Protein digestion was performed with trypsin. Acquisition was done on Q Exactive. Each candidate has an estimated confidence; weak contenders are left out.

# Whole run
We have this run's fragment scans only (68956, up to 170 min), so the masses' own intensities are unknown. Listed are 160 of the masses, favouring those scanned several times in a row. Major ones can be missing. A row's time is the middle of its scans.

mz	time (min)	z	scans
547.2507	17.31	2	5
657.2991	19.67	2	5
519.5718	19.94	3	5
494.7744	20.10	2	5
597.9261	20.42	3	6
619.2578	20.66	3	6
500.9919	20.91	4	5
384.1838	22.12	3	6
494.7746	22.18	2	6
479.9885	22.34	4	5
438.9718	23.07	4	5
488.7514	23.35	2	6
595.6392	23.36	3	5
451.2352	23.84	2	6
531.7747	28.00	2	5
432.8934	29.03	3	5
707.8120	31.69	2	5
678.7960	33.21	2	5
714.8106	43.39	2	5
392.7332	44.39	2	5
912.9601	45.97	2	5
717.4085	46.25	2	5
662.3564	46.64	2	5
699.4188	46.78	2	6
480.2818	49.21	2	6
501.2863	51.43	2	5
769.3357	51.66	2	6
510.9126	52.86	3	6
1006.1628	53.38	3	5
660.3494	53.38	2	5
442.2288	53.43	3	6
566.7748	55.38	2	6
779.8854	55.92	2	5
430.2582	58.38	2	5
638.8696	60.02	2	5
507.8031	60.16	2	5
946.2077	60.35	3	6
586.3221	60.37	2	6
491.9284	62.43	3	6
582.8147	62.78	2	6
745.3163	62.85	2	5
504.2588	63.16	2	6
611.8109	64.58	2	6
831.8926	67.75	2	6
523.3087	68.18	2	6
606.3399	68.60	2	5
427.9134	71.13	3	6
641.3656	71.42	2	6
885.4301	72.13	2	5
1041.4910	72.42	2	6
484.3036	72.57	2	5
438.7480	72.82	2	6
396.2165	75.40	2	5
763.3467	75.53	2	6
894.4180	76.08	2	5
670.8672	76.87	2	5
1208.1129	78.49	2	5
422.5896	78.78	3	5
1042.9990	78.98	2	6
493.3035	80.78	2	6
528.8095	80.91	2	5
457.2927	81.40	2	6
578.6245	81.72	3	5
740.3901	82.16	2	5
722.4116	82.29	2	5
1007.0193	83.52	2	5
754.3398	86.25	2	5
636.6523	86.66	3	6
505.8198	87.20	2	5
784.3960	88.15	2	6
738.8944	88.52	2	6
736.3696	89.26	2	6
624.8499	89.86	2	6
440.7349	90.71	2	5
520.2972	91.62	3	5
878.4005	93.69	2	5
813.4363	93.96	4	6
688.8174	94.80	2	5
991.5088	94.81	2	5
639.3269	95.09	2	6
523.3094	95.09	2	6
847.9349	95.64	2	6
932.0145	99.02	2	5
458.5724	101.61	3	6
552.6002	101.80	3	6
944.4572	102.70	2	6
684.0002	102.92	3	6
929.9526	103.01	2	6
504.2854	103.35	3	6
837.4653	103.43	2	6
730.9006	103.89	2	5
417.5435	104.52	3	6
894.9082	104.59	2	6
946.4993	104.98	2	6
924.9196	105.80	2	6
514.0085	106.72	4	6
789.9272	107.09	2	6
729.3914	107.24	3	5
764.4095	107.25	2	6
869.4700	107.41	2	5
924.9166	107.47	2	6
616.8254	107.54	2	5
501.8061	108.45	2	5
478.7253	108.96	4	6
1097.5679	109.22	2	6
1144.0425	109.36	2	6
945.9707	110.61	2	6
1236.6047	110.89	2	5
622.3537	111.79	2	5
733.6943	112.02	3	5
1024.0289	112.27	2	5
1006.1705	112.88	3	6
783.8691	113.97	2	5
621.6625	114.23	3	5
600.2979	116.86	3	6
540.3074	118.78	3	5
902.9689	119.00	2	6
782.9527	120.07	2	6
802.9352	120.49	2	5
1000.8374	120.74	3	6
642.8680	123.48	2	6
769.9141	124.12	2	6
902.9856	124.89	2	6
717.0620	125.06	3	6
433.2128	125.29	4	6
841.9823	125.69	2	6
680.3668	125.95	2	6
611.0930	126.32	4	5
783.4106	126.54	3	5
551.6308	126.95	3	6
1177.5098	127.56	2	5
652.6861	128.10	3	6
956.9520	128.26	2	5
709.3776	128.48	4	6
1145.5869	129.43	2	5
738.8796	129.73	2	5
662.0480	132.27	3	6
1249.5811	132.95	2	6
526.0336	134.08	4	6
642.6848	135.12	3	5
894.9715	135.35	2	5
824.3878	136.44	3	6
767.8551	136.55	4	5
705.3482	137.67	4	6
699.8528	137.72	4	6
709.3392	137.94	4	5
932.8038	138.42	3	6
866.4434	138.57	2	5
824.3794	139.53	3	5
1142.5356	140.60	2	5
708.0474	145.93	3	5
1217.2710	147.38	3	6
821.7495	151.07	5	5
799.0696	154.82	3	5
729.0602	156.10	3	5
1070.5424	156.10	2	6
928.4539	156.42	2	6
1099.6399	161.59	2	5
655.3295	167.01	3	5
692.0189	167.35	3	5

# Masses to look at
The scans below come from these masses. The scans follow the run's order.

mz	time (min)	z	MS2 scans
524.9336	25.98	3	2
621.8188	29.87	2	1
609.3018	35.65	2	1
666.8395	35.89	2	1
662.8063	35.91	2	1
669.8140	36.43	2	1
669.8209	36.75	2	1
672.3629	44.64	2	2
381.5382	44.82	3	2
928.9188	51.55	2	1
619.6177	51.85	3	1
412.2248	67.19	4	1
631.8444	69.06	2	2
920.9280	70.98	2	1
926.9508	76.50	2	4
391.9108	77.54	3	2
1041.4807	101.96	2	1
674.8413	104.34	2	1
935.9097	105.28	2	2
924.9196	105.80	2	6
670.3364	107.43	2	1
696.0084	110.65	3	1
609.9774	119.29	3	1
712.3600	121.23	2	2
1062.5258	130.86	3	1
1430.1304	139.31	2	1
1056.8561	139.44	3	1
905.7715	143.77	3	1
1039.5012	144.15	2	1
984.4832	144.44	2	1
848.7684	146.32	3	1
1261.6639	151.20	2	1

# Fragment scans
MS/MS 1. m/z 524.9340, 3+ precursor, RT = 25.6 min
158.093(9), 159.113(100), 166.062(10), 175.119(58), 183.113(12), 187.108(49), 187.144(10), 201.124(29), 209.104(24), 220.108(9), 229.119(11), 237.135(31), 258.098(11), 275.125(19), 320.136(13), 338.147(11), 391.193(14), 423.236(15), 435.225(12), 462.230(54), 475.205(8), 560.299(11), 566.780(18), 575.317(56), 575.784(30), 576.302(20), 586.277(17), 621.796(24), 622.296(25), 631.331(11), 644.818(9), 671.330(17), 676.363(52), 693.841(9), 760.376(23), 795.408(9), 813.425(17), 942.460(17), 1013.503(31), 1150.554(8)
Peak annotations:
175.119	y1+
391.193	y3+
462.230	y4+
575.317	y5+
676.363	y6+
813.425	y7+
942.460	y8+
1013.503	y9+
1150.554	y10+
575.784	y10++
693.841	y12++
187.108	b2+
423.236	b4+
560.299	b5+
631.331	b6+
760.376	b7+
158.093	y1-NH3+
795.408	y7-H2O+
566.780	y10-H2O++
159.113	a2+
209.104	int(HA)
237.135	int(VH)
275.125	int(HH)
320.136	int(HAE-H2O)
338.147	int(HAE)
475.205	int(HHAE)
Possible identities: {"SVVHHAEHTLATDR": "very strong"}

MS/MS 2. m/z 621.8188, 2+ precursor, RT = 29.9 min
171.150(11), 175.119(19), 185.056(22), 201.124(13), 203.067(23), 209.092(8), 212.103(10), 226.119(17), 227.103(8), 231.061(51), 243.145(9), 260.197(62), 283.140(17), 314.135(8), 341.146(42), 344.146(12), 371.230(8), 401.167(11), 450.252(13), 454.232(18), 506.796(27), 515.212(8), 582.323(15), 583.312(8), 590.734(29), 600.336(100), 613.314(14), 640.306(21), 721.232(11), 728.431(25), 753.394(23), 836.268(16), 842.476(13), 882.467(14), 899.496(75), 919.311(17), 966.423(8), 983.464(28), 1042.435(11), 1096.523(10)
Peak annotations:
260.197	y2+
600.336	y5+
728.431	y6+
842.476	y7+
899.496	y8+
450.252	y8++
506.796	y9++
231.061	b2+
344.146	b3+
401.167	b4+
515.212	b5+
1096.523	b10+
582.323	y5-H2O+
583.312	y5-NH3+
882.467	y8-NH3+
966.423	b9-NH3+
203.067	a2+
226.119	int(PQ)
243.145	int(NK)
341.146	int(PQD)
454.232	int(PQDI)
Possible identities: {"DDLGNKPQDIK": "strong"}

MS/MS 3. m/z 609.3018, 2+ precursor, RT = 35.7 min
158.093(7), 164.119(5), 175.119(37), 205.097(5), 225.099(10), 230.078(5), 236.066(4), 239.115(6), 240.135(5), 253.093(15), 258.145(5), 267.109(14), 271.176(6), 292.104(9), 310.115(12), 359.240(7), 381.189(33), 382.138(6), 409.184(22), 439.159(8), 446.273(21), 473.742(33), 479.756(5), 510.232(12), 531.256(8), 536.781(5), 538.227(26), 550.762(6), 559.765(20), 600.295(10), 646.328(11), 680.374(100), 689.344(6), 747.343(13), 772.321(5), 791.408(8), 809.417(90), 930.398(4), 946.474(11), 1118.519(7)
Peak annotations:
175.119	y1+
359.240	y3+
446.273	y4+
680.374	y6+
809.417	y7+
946.474	y8+
473.742	y8++
531.256	y9++
1118.519	y10+
559.765	y10++
409.184	b4+
538.227	b5+
772.321	b7+
930.398	b9+
158.093	y1-NH3+
271.176	y2-NH3+
791.408	y7-H2O+
550.762	y10-H2O++
381.189	a4+
510.232	a5+
600.295	parent-H2O++
225.099	int(DH-CO)
239.115	int(HE-CO)
253.093	int(DH)
267.109	int(HE)
310.115	int(GDH)
382.138	int(DHE)
439.159	int(GDHE)
Possible identities: {"VGDHEAYSALR": "very strong"}

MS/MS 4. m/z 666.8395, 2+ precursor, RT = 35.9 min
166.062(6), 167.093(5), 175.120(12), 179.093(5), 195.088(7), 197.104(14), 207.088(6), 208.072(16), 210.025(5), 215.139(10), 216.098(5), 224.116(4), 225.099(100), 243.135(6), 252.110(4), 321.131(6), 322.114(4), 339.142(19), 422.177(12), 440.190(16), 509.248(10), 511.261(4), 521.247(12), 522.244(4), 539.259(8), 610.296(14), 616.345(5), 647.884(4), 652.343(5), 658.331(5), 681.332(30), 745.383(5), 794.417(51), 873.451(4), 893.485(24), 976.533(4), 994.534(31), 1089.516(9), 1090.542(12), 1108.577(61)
Peak annotations:
175.120	y1+
509.248	y5+
610.296	y6+
681.332	y7+
794.417	y8+
893.485	y9+
994.534	y10+
1108.577	y11+
225.099	b2+
339.142	b3+
440.190	b4+
539.259	b5+
652.343	b6+
207.088	b2-H2O+
321.131	b3-H2O+
322.114	b3-NH3+
422.177	b4-H2O+
521.247	b5-H2O+
197.104	a2+
511.261	a5+
658.331	parent-NH3++
216.098	int(NT)
Possible identities: {"AH(ox)NTVLATGGYGR": "moderate"}

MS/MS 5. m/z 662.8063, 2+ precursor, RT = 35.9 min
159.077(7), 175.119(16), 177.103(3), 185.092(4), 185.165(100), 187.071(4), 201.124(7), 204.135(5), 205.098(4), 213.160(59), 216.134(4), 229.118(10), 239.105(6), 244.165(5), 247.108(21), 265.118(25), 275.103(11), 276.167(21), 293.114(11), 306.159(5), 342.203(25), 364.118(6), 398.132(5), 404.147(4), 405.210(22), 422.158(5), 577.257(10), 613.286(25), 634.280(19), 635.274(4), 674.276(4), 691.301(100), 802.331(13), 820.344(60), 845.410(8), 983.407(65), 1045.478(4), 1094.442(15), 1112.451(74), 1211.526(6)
Peak annotations:
175.119	y1+
276.167	y2+
405.210	y3+
577.257	y5+
634.280	y6+
691.301	y7+
820.344	y8+
983.407	y9+
1112.451	y10+
1211.526	y11+
213.160	b2+
342.203	b3+
674.276	y7-NH3+
802.331	y8-H2O+
1094.442	y10-H2O+
185.165	a2+
159.077	int(EG-CO)
187.071	int(EG)
201.124	int(VE-CO)
229.118	int(VE)
265.118	int(EY-CO)
275.103	int(EY-H2O)
293.114	int(EY)
404.147	int(EYE-H2O)
422.158	int(EYE)
Possible identities: {"LVEYEGGGDETR": "very strong"}

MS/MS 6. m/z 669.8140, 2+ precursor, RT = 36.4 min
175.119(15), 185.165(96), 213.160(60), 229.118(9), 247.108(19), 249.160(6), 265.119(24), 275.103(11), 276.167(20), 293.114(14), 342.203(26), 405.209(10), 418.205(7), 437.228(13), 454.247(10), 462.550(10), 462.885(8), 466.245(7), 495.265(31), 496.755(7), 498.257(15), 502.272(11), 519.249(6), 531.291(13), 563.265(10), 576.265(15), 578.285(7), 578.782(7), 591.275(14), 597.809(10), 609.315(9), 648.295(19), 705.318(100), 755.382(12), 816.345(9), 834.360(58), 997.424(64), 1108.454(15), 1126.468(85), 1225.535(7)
Peak annotations: nothing assigned
Possible identities: unassigned

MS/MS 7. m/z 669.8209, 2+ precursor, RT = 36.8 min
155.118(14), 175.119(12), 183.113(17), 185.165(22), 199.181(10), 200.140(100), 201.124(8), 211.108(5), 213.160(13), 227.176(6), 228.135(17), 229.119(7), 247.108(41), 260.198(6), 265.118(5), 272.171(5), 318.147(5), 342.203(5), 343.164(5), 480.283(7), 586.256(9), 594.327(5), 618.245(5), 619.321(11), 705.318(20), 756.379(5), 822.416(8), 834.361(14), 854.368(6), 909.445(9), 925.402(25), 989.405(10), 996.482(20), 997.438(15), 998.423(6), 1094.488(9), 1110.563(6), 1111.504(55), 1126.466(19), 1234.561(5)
Peak annotations: nothing assigned
Possible identities: none found

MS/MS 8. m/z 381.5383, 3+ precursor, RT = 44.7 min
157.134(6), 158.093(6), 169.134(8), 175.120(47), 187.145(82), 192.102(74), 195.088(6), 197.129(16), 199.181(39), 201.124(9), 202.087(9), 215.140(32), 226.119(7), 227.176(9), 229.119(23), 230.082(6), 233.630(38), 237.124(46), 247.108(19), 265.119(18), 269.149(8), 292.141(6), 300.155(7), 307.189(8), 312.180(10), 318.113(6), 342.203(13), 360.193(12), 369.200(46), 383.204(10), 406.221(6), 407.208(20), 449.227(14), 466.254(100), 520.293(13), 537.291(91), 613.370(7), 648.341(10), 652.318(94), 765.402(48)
Peak annotations:
175.120	y1+
312.180	y2+
369.200	y3+
466.254	y4+
233.630	y4++
537.291	y5+
269.149	y5++
652.318	y6+
765.402	y7+
383.204	y7++
265.119	b2+
158.093	y1-NH3+
449.227	y4-NH3+
247.108	b2-H2O+
360.193	b3-H2O+
237.124	a2+
187.145	int(TI-CO)
195.088	int(GH)
197.129	int(TI-H2O)
199.181	int(II-CO)
201.124	int(ID-CO)
215.140	int(TI)
226.119	int(APG)
227.176	int(II)
229.119	int(ID)
292.141	int(PGH)
300.155	int(IDA)
342.203	int(IID)
Possible identities: {"YTIIDAPGHR": "very strong"}

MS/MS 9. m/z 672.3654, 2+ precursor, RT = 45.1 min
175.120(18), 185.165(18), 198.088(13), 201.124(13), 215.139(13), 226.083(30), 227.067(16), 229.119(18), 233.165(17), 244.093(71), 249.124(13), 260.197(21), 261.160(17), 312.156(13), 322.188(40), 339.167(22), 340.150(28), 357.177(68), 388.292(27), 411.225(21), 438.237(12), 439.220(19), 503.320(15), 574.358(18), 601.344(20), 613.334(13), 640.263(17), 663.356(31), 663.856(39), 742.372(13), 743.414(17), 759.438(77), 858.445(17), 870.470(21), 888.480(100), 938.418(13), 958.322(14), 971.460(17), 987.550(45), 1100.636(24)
Peak annotations:
260.197	y2+
388.292	y3+
503.320	y4+
574.358	y5+
759.438	y7+
888.480	y8+
987.550	y9+
1100.636	y10+
244.093	b2+
357.177	b3+
870.470	y8-H2O+
226.083	b2-H2O+
227.067	b2-NH3+
339.167	b3-H2O+
340.150	b3-NH3+
438.237	b4-H2O+
439.220	b4-NH3+
938.418	b9-H2O+
663.356	parent-H2O++
663.856	parent-NH3++
201.124	int(DL-CO)
229.119	int(DL)
Possible identities: {"QDLVEGQADKLK": "very strong"}

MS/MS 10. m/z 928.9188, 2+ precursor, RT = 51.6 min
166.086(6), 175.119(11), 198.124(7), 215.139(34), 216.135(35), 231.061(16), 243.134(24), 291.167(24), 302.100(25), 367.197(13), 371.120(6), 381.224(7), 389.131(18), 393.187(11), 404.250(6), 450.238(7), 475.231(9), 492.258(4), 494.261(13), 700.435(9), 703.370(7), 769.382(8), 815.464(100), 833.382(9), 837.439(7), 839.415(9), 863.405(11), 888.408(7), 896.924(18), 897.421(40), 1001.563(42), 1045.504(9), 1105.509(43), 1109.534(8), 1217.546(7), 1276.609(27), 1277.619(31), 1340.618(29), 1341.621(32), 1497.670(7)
Peak annotations:
367.197	y3+
833.382	y7+
1340.618	y11+
231.061	b2+
302.100	b3+
389.131	b4+
450.238	y4-CH4SO+
1276.609	y11-CH4SO+
769.382	y13-H2O++
371.120	b4-H2O+
896.924	parent-CH4SO++
1277.619	y11-CH4SO+ iso1
1341.621	y11+ iso1
Possible identities: {"DDASKPC(cam)HLTAFM(ox)GYK": "strong"}

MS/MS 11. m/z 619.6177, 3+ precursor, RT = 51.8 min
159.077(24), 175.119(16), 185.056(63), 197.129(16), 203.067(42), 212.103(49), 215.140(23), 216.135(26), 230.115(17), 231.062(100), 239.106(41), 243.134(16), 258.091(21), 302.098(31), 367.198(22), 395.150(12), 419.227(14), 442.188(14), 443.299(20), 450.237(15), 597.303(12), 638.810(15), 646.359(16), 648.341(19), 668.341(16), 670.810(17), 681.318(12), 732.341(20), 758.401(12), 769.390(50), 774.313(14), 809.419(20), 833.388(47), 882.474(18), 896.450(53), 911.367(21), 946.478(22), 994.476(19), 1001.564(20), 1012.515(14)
Same neutral mass as scan 10, in a different charge state and at about the same time. Recurring here: that scan's b2+, b3+, y3+ and y7+.
Peak annotations:
367.198	y3+
732.341	y6+
833.388	y7+
946.478	y8+
670.810	y11++
231.062	b2+
302.098	b3+
774.313	b7+
911.367	b8+
450.237	y4-CH4SO+
597.303	y5-CH4SO+
668.341	y6-CH4SO+
769.390	y7-CH4SO+
882.474	y8-CH4SO+
638.810	y11-CH4SO++
203.067	a2+
395.150	int(PC(cam)H)
Possible identities: {"DDASKPC(cam)HLTAFM(ox)GYK": "very strong"}

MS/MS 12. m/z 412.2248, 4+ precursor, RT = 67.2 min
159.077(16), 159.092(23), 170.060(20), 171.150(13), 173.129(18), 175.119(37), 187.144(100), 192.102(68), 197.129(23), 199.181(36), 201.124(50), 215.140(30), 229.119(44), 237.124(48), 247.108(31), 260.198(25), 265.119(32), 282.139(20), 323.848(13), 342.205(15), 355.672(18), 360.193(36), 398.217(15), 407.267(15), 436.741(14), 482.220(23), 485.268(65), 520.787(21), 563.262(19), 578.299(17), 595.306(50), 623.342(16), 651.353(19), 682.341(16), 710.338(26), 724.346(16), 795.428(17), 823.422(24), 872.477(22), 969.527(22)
Relative to scan 8, the neutral mass is about 503.28 Da heavier. The peaks in common include that scan's b2+. Moved by the same mass, divided by the ion's charge: scan 8's y3+ to 872.477 (y7+ here), y4+ to 969.527 (y8+ here), y4++ to 485.268 (y8++ here), y5++ to 520.787 (y9++ here).
Peak annotations:
260.198	y2+
407.267	y3+
872.477	y7+
436.741	y7++
969.527	y8+
485.268	y8++
323.848	y8+++
520.787	y9++
578.299	y10++
265.119	b2+
247.108	b2-H2O+
360.193	b3-H2O+
237.124	a2+
342.205	int(IID)
710.338	int(PGHRDF)
Possible identities: {"YTIIDAPGHRDFIK": "very strong"}

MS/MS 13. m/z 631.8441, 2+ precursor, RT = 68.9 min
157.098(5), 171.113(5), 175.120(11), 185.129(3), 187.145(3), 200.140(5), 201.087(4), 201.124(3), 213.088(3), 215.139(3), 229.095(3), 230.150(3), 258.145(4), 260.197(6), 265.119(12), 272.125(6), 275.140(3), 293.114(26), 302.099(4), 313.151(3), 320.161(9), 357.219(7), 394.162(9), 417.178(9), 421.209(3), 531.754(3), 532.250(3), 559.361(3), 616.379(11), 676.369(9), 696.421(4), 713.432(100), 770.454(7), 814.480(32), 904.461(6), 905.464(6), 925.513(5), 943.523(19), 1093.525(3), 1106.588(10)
Peak annotations:
175.120	y1+
559.361	y5+
616.379	y6+
713.432	y7+
357.219	y7++
814.480	y8+
943.523	y9+
1106.588	y10+
157.098	b2+
320.161	b3+
925.513	y9-H2O+
187.145	int(TI-CO)
215.139	int(TI)
265.119	int(YE-CO)
293.114	int(YE)
313.151	int(TPGG)
394.162	int(YET)
Possible identities: {"GVYETPGGTILR": "very strong"}

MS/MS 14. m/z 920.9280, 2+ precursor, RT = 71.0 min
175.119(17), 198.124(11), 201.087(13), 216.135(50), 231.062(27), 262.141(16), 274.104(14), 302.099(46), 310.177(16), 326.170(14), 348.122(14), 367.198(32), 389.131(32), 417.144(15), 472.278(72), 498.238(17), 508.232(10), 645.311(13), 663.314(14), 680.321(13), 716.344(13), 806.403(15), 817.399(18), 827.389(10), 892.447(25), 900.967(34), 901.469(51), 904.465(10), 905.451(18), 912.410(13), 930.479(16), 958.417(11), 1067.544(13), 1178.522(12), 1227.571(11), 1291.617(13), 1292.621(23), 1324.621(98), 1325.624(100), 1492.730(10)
Against scan 10, the neutral mass is about 15.98 Da lighter. The peaks in common include that scan's b2+, b3+, b4+ and y3+. Shifted by that mass: that scan's y7+ to 817.399, y11+ to 1324.621.
Peak annotations:
310.177	y2+
367.198	y3+
498.238	y4+
645.311	y5+
716.344	y6+
817.399	y7+
930.479	y8+
1067.544	y9+
1227.571	y10+
1324.621	y11+
231.062	b2+
302.099	b3+
389.131	b4+
1178.522	b11-H2O+
274.104	a3+
912.410	parent-NH3++
198.124	int(SK-H2O)
216.135	int(SK)
508.232	int(PC(cam)HL)
680.321	int(PC(cam)HLTA)
1325.624	y11+ iso1
Possible identities: {"DDASKPC(cam)HLTAFMGYK": "very strong"}

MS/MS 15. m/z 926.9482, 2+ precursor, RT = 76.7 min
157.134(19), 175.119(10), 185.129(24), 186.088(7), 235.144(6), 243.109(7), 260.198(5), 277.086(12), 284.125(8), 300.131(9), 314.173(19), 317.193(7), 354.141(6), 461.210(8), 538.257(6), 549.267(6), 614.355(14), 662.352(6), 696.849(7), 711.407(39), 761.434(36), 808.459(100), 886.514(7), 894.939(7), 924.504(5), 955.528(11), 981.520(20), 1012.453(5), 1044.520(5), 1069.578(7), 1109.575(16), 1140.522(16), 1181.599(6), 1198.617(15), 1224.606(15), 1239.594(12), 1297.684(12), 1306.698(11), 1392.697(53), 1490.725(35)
Peak annotations:
175.119	y1+
317.193	y3+
761.434	y7+
924.504	y8+
981.520	y9+
1109.575	y10+
1224.606	y11+
1392.697	y13+
696.849	y13++
185.129	b2+
314.173	b3+
461.210	b4+
157.134	a2+
284.125	int(PAD)
Possible identities: {"LAEM(ox)PADQGYPAYLAAR": "strong"}

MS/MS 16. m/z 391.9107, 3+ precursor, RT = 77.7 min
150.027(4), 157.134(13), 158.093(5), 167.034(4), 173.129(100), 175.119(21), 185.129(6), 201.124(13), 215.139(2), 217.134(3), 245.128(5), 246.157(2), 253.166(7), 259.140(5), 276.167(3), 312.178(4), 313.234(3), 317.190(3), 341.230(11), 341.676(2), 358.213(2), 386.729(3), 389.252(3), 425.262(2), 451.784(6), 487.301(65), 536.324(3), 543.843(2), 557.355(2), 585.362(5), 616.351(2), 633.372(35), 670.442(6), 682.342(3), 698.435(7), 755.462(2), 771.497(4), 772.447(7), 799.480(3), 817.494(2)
Peak annotations:
175.119	y1+
276.167	y2+
389.252	y3+
536.324	y4+
633.372	y5+
317.190	y5++
451.784	y7++
487.301	y8++
543.843	y9++
201.124	b2+
158.093	y1-NH3+
259.140	y2-NH3+
616.351	y5-NH3+
772.447	y6-NH3+
386.729	y6-NH3++
173.129	a2+
157.134	int(IA-CO)
185.129	int(IA)
215.139	int(IT)
217.134	int(PF-CO)
245.128	int(PF)
341.230	int(AIR)
358.213	int(PFI)
Possible identities: {"SIAIRPFITR": "very strong"}

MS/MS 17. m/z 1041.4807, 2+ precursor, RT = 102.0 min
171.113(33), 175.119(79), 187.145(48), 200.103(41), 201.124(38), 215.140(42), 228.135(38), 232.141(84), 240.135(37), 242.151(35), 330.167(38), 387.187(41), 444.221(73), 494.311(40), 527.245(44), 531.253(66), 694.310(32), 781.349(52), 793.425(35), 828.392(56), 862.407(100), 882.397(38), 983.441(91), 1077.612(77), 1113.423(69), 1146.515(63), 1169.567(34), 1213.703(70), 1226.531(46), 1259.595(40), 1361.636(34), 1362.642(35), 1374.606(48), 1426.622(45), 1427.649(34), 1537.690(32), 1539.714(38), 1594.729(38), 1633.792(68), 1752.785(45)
Peak annotations:
175.119	y1+
232.141	y2+
444.221	y4+
531.253	y5+
694.310	y6+
781.349	y7+
882.397	y8+
983.441	y9+
1146.515	y10+
1259.595	y11+
1374.606	y12+
1537.690	y13+
1752.785	y16+
330.167	b3+
387.187	b4+
527.245	b6-H2O+
171.113	int(IG)
201.124	int(SI)
Possible identities: {"(ac)-SSIGTGYDLYTTSYSPDGR": "very strong"}

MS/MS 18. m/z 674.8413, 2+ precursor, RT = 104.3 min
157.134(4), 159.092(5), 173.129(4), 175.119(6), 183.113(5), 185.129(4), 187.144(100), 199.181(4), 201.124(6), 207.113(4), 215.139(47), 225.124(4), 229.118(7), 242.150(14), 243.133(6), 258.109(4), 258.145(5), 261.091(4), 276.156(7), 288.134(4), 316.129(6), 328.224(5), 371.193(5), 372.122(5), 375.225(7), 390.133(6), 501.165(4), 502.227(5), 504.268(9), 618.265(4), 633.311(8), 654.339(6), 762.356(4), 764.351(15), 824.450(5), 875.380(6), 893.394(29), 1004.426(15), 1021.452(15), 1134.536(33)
Peak annotations:
276.156	y2+
375.225	y3+
504.268	y4+
633.311	y5+
764.351	y6+
893.394	y7+
1021.452	y8+
1134.536	y9+
215.139	b2+
328.224	b3+
258.145	y2-H2O+
875.380	y7-H2O+
1004.426	y8-NH3+
502.227	y8-H2O++
187.144	a2+
201.124	int(EV-CO)
229.118	int(EV)
242.150	int(LQ)
258.109	int(QE)
261.091	int(EM)
371.193	int(LQE)
372.122	int(EME-H2O)
390.133	int(EME)
Possible identities: {"TILQEMEEVEK": "very strong"}

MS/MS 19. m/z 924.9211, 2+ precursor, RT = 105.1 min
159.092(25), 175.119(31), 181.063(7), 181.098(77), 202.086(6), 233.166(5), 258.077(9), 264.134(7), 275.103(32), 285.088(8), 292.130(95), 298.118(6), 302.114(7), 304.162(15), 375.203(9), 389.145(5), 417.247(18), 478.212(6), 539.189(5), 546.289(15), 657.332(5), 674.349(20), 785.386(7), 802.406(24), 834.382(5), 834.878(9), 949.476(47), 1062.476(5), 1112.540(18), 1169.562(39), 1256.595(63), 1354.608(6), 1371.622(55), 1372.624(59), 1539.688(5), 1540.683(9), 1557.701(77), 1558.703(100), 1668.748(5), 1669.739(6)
Peak annotations:
175.119	y1+
304.162	y2+
417.247	y3+
546.289	y4+
674.349	y5+
802.406	y6+
949.476	y7+
1112.540	y8+
1169.562	y9+
1256.595	y10+
1371.622	y11+
1557.701	y12+
292.130	b2+
478.212	b3+
785.386	y6-NH3+
1539.688	y12-H2O+
1540.683	y12-NH3+
834.382	y13-H2O++
834.878	y13-NH3++
275.103	b2-NH3+
264.134	a2+
302.114	int(WD)
389.145	int(WDS)
159.092	immonium W
1372.624	y11+ iso1
1558.703	y12+ iso1
Possible identities: {"YQWDSGYFQQEIER": "very strong"}

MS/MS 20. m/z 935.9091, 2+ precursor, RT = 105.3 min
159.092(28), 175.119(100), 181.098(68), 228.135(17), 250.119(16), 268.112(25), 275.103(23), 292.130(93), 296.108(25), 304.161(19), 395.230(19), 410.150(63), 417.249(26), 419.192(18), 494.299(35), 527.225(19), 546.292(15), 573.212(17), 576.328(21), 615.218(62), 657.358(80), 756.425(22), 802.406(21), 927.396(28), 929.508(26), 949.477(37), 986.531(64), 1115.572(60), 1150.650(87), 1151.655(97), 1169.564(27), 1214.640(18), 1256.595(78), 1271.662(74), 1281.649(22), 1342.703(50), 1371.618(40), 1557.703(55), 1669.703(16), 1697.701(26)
Relative to scan 19, the neutral mass is about 21.98 Da heavier. Shared peaks include that scan's y1+, y2+, y3+, y4+, y6+, y7+, y9+ and y10+.
Peak annotations:
175.119	y1+
304.161	y2+
417.249	y3+
546.292	y4+
802.406	y6+
949.477	y7+
1169.564	y9+
1256.595	y10+
292.130	b2+
615.218	b4+
275.103	b2-NH3+
927.396	parent-NH3++
159.092	immonium W
Possible identities: {"YQWDSGYFQQEIER with a sodium ion in place of a proton (+21.982 Da) (unlocalised)": "strong"}

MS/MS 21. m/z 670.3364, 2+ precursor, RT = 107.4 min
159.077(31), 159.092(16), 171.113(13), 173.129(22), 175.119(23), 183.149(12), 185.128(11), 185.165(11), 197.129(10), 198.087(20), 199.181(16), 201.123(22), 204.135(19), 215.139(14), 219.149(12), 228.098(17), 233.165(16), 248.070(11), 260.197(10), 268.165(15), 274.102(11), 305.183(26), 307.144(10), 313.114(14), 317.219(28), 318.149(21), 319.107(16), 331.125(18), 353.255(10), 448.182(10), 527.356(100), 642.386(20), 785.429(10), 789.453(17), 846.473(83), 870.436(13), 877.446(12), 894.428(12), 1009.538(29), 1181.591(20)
Peak annotations:
260.197	y2+
317.219	y3+
527.356	y5+
642.386	y6+
789.453	y7+
846.473	y8+
1009.538	y9+
1181.591	y11+
159.077	b2+
331.125	b4+
198.087	b3-H2O+
313.114	b4-H2O+
171.113	int(LG)
268.165	int(PLG)
274.102	int(TGD)
Possible identities: {"GTGDYGFDPLGLK": "very strong"}

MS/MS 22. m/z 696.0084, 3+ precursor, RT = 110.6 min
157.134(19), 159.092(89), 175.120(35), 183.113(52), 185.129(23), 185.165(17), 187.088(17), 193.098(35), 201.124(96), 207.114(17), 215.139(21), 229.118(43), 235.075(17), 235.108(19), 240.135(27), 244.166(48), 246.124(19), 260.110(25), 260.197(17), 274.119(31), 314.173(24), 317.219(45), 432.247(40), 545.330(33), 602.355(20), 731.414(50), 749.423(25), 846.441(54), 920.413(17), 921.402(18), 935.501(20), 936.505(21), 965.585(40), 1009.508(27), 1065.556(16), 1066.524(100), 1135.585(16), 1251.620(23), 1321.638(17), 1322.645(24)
Peak annotations:
260.197	y2+
317.219	y3+
432.247	y4+
545.330	y5+
731.414	y6+
846.441	y7+
1009.508	y8+
1066.524	y9+
920.413	b8+
240.135	b2-NH3+
159.092	immonium W
Possible identities: {"QKEQFSDGVGYDWIDGLK as its M+1 isotope": "very strong"}

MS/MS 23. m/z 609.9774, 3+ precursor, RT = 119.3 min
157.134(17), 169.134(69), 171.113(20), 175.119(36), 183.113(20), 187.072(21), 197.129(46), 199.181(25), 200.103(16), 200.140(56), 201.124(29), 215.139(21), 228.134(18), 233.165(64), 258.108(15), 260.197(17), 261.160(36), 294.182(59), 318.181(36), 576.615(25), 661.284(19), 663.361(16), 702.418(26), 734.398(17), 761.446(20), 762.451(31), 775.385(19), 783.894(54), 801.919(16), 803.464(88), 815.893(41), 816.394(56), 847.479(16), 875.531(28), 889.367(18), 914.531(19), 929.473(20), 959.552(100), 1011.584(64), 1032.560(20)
Peak annotations: nothing assigned
Possible identities: unidentified

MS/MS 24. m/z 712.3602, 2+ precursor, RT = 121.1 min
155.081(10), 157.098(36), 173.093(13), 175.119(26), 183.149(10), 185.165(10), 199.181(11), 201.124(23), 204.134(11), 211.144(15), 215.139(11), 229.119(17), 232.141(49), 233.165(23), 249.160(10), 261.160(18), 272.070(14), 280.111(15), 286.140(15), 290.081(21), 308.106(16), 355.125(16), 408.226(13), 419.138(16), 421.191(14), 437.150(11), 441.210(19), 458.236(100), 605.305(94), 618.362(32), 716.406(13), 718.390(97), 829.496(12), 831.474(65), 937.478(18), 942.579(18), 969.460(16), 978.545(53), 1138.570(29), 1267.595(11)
Peak annotations:
175.119	y1+
232.141	y2+
458.236	y4+
605.305	y5+
718.390	y6+
831.474	y7+
978.545	y8+
441.210	y4-NH3+
201.124	int(VE-CO)
229.119	int(VE)
233.165	int(FI-CO)
261.160	int(FI)
Possible identities: {"NVECFILFPEGR": "very strong"}

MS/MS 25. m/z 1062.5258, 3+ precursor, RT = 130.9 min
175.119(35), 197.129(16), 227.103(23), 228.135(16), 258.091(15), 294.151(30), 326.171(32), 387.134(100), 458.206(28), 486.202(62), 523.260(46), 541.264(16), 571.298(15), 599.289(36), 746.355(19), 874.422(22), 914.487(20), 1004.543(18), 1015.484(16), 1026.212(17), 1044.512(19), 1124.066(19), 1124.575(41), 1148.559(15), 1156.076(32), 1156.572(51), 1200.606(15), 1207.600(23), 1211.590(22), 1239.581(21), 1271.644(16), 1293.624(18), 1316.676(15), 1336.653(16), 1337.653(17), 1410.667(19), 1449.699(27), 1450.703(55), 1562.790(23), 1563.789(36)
Peak annotations:
294.151	y2+
1239.581	y10+
1156.076	y21++
1293.624	y23++
258.091	b2+
387.134	b3+
486.202	b4+
599.289	b5+
746.355	b6+
874.422	b7+
1207.600	b22++
1211.590	y22-NH3++
1148.559	b21-NH3++
1337.653	b24-NH3++
458.206	a4+
571.298	a5+
326.171	int(PEV)
1156.572	y21++ iso1
Possible identities: {"C(cam)PEVLFQPSFIGLESAGIHETTYNSIM(ox)K as its M+1 isotope": "strong"}

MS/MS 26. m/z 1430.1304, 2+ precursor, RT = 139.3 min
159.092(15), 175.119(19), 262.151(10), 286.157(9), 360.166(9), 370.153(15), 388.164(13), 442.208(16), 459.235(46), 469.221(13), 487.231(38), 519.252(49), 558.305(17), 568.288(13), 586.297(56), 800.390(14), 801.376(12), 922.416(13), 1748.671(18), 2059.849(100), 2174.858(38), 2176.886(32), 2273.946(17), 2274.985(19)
Peak annotations:
175.119	y1+
262.151	y2+
1748.671	y14+
2059.849	y17+
2273.946	y19+
388.164	b4+
487.231	b5+
586.297	b6+
800.390	b8+
370.153	b4-H2O+
469.221	b5-H2O+
568.288	b6-H2O+
360.166	a4+
459.235	a5+
558.305	a6+
159.092	immonium W
Possible identities: {"GGAW(ox)VVVDPTINEEMMEM(ox)YADVQSR": "very weak", "GGAW(ox)VVVDPTINEEMM(ox)EMYADVQSR": "very weak", "GGAW(ox)VVVDPTINEEM(ox)MEMYADVQSR": "very weak"}
Too few site-determining ions to place the modification firmly.

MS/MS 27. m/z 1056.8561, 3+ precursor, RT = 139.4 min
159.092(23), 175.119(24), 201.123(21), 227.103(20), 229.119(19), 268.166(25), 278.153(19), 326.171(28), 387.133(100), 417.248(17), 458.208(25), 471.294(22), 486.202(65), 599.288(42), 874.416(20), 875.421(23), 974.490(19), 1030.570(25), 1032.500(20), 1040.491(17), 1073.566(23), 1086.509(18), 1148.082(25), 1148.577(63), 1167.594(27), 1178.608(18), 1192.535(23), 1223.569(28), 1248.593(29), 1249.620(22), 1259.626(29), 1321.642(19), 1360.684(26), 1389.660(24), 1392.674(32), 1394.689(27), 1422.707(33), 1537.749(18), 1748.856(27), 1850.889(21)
Peak annotations:
278.153	y2+
1086.509	y9+
1223.569	y10+
1850.889	y17+
1148.082	y21++
387.133	b3+
486.202	b4+
599.288	b5+
874.416	b7+
1389.660	b25++
1040.491	b9-H2O+
458.208	a4+
326.171	int(PEV)
1148.577	y21++ iso1
Possible identities: {"C(cam)PEVLFQPSFIGLESAGIHETTYNSIMK": "strong"}

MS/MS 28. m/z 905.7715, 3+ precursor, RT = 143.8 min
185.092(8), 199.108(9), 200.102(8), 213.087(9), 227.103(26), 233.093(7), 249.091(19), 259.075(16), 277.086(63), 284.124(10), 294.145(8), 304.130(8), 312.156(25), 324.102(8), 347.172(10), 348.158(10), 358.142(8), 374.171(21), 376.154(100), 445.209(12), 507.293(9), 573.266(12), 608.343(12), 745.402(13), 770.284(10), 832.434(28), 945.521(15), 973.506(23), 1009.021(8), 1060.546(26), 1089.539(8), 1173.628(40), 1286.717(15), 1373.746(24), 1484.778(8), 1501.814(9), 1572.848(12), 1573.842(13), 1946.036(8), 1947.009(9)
Peak annotations: nothing assigned
Possible identities: unidentified

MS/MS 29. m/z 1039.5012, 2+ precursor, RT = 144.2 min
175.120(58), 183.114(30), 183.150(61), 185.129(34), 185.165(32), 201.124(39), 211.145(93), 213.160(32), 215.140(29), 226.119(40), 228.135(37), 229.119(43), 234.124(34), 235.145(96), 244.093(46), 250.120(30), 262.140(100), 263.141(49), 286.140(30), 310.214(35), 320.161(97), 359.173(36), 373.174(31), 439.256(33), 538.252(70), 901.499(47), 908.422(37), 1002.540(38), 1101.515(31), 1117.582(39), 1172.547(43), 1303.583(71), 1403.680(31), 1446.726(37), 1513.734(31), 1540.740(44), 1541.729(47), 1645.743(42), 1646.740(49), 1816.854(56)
Peak annotations:
262.140	y2+
538.252	y4+
1101.515	y9+
1172.547	y10+
1303.583	y11+
1645.743	y14+
908.422	y16++
263.141	b2+
320.161	b3+
1540.740	b14+
1816.854	b16+
373.174	y3-H2O+
235.145	a2+
201.124	int(LD-CO)
228.135	int(QV)
229.119	int(LD)
244.093	int(DQ)
286.140	int(GLD)
359.173	int(QVM)
1646.740	y14+ iso1
Possible identities: {"VYGLDQVMAGELLEFEDK with a sodium ion in place of a proton (+21.982 Da); the site is not settled": "weak"}

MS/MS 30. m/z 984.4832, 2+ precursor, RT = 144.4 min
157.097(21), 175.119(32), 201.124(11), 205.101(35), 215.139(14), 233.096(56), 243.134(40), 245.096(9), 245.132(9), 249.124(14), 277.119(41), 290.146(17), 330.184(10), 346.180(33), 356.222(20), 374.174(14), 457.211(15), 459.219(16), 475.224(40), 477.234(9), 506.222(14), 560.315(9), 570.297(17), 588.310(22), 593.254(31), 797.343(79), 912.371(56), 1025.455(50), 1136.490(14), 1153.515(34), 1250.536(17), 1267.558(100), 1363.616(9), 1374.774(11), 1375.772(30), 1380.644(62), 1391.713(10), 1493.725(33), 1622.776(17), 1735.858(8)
Peak annotations: nothing assigned
Possible identities: unassigned

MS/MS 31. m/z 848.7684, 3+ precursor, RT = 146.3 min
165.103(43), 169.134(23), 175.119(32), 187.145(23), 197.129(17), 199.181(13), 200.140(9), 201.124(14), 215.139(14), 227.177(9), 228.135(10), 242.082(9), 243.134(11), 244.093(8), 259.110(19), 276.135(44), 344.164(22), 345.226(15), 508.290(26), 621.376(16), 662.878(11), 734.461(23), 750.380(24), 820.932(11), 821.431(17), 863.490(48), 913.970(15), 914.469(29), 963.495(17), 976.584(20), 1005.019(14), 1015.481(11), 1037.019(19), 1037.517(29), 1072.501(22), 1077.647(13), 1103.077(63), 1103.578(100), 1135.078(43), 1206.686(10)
Peak annotations:
175.119	y1+
345.226	y3+
508.290	y4+
621.376	y5+
734.461	y6+
863.490	y7+
976.584	y8+
1077.647	y9+
1206.686	y10+
820.932	y14++
913.970	y16++
963.495	y17++
1037.019	y18++
1135.078	y20++
276.135	b2+
1005.019	y18-CH4SO++
1103.077	y20-CH4SO++
259.110	b2-NH3+
169.134	int(PV-CO)
187.145	int(TI-CO)
197.129	int(PV)
199.181	int(IL-CO)
215.139	int(TI)
227.177	int(IL)
243.134	int(IE)
344.164	int(PVM(ox))
821.431	y14++ iso1
914.469	y16++ iso1
1037.517	y18++ iso1
1103.578	y20-CH4SO++ iso1
Possible identities: {"FQPVM(ox)VGEPSVEETIEILYGLR + a sodium ion in place of a proton (+21.982 Da) (site open)": "strong"}

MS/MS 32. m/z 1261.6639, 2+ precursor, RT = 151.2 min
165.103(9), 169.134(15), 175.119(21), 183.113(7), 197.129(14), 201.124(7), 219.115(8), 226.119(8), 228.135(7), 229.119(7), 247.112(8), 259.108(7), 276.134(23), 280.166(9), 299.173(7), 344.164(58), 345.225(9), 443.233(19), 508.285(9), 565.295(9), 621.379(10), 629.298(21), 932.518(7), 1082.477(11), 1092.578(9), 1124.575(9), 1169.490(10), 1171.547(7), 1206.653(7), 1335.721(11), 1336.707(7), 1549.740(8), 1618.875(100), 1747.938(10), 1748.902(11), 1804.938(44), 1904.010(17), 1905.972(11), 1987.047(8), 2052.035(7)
Compared with scan 31, this peptide measures about 21.97 Da lighter. Recurring here: scan 31's b2+, y1+, y3+, y4+ and y5+.
Peak annotations:
175.119	y1+
345.225	y3+
508.285	y4+
621.379	y5+
1335.721	y11+
1618.875	y14+
1804.938	y16+
1904.010	y17+
276.134	b2+
1987.047	y18-CH4SO+
259.108	b2-NH3+
169.134	int(PV-CO)
197.129	int(PV)
201.124	int(VE-CO)
219.115	int(VM(ox)-CO)
226.119	int(QP)
229.119	int(VE)
247.112	int(VM(ox))
344.164	int(PVM(ox))
443.233	int(PVM(ox)V)
629.298	int(PVM(ox)VGE)
Possible identities: {"FQPVM(ox)VGEPSVEETIEILYGLR": "very strong"}

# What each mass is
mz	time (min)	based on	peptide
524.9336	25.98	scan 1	SVVHHAEHTLATDR
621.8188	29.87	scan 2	DDLGNKPQDIK
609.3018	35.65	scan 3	VGDHEAYSALR
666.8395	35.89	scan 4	AH(ox)NTVLATGGYGR (uncertain)
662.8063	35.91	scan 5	LVEYEGGGDETR
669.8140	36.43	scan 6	unlabelled
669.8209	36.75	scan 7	unlabelled
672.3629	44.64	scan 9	QDLVEGQADKLK
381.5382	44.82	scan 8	YTIIDAPGHR
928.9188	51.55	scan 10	DDASKPC(cam)HLTAFM(ox)GYK
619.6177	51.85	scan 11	DDASKPC(cam)HLTAFM(ox)GYK
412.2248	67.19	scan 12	YTIIDAPGHRDFIK
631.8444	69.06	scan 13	GVYETPGGTILR
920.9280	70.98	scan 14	DDASKPC(cam)HLTAFMGYK
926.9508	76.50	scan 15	LAEM(ox)PADQGYPAYLAAR
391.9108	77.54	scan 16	SIAIRPFITR
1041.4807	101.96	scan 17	(ac)-SSIGTGYDLYTTSYSPDGR
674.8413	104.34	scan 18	TILQEMEEVEK
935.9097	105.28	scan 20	YQWDSGYFQQEIER, carrying a sodium ion in place of a proton (+21.982 Da) at an undetermined site
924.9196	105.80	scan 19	YQWDSGYFQQEIER
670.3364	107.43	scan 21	GTGDYGFDPLGLK
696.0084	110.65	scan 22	QKEQFSDGVGYDWIDGLK as its M+1 isotope
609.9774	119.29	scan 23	unlabelled
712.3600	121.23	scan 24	NVECFILFPEGR
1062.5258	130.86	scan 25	C(cam)PEVLFQPSFIGLESAGIHETTYNSIM(ox)K as its M+1 isotope
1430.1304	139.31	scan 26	GGAW(ox)VVVDPTINEEMMEM(ox)YADVQSR (only a guess)
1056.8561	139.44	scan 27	C(cam)PEVLFQPSFIGLESAGIHETTYNSIMK
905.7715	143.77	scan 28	unlabelled
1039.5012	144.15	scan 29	VYGLDQVMAGELLEFEDK, carrying a sodium ion in place of a proton (+21.982 Da) at an undetermined site (only a guess)
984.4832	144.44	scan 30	unlabelled
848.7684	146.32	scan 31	FQPVM(ox)VGEPSVEETIEILYGLR + a sodium ion in place of a proton (+21.982 Da) (site open)
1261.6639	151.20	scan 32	FQPVM(ox)VGEPSVEETIEILYGLR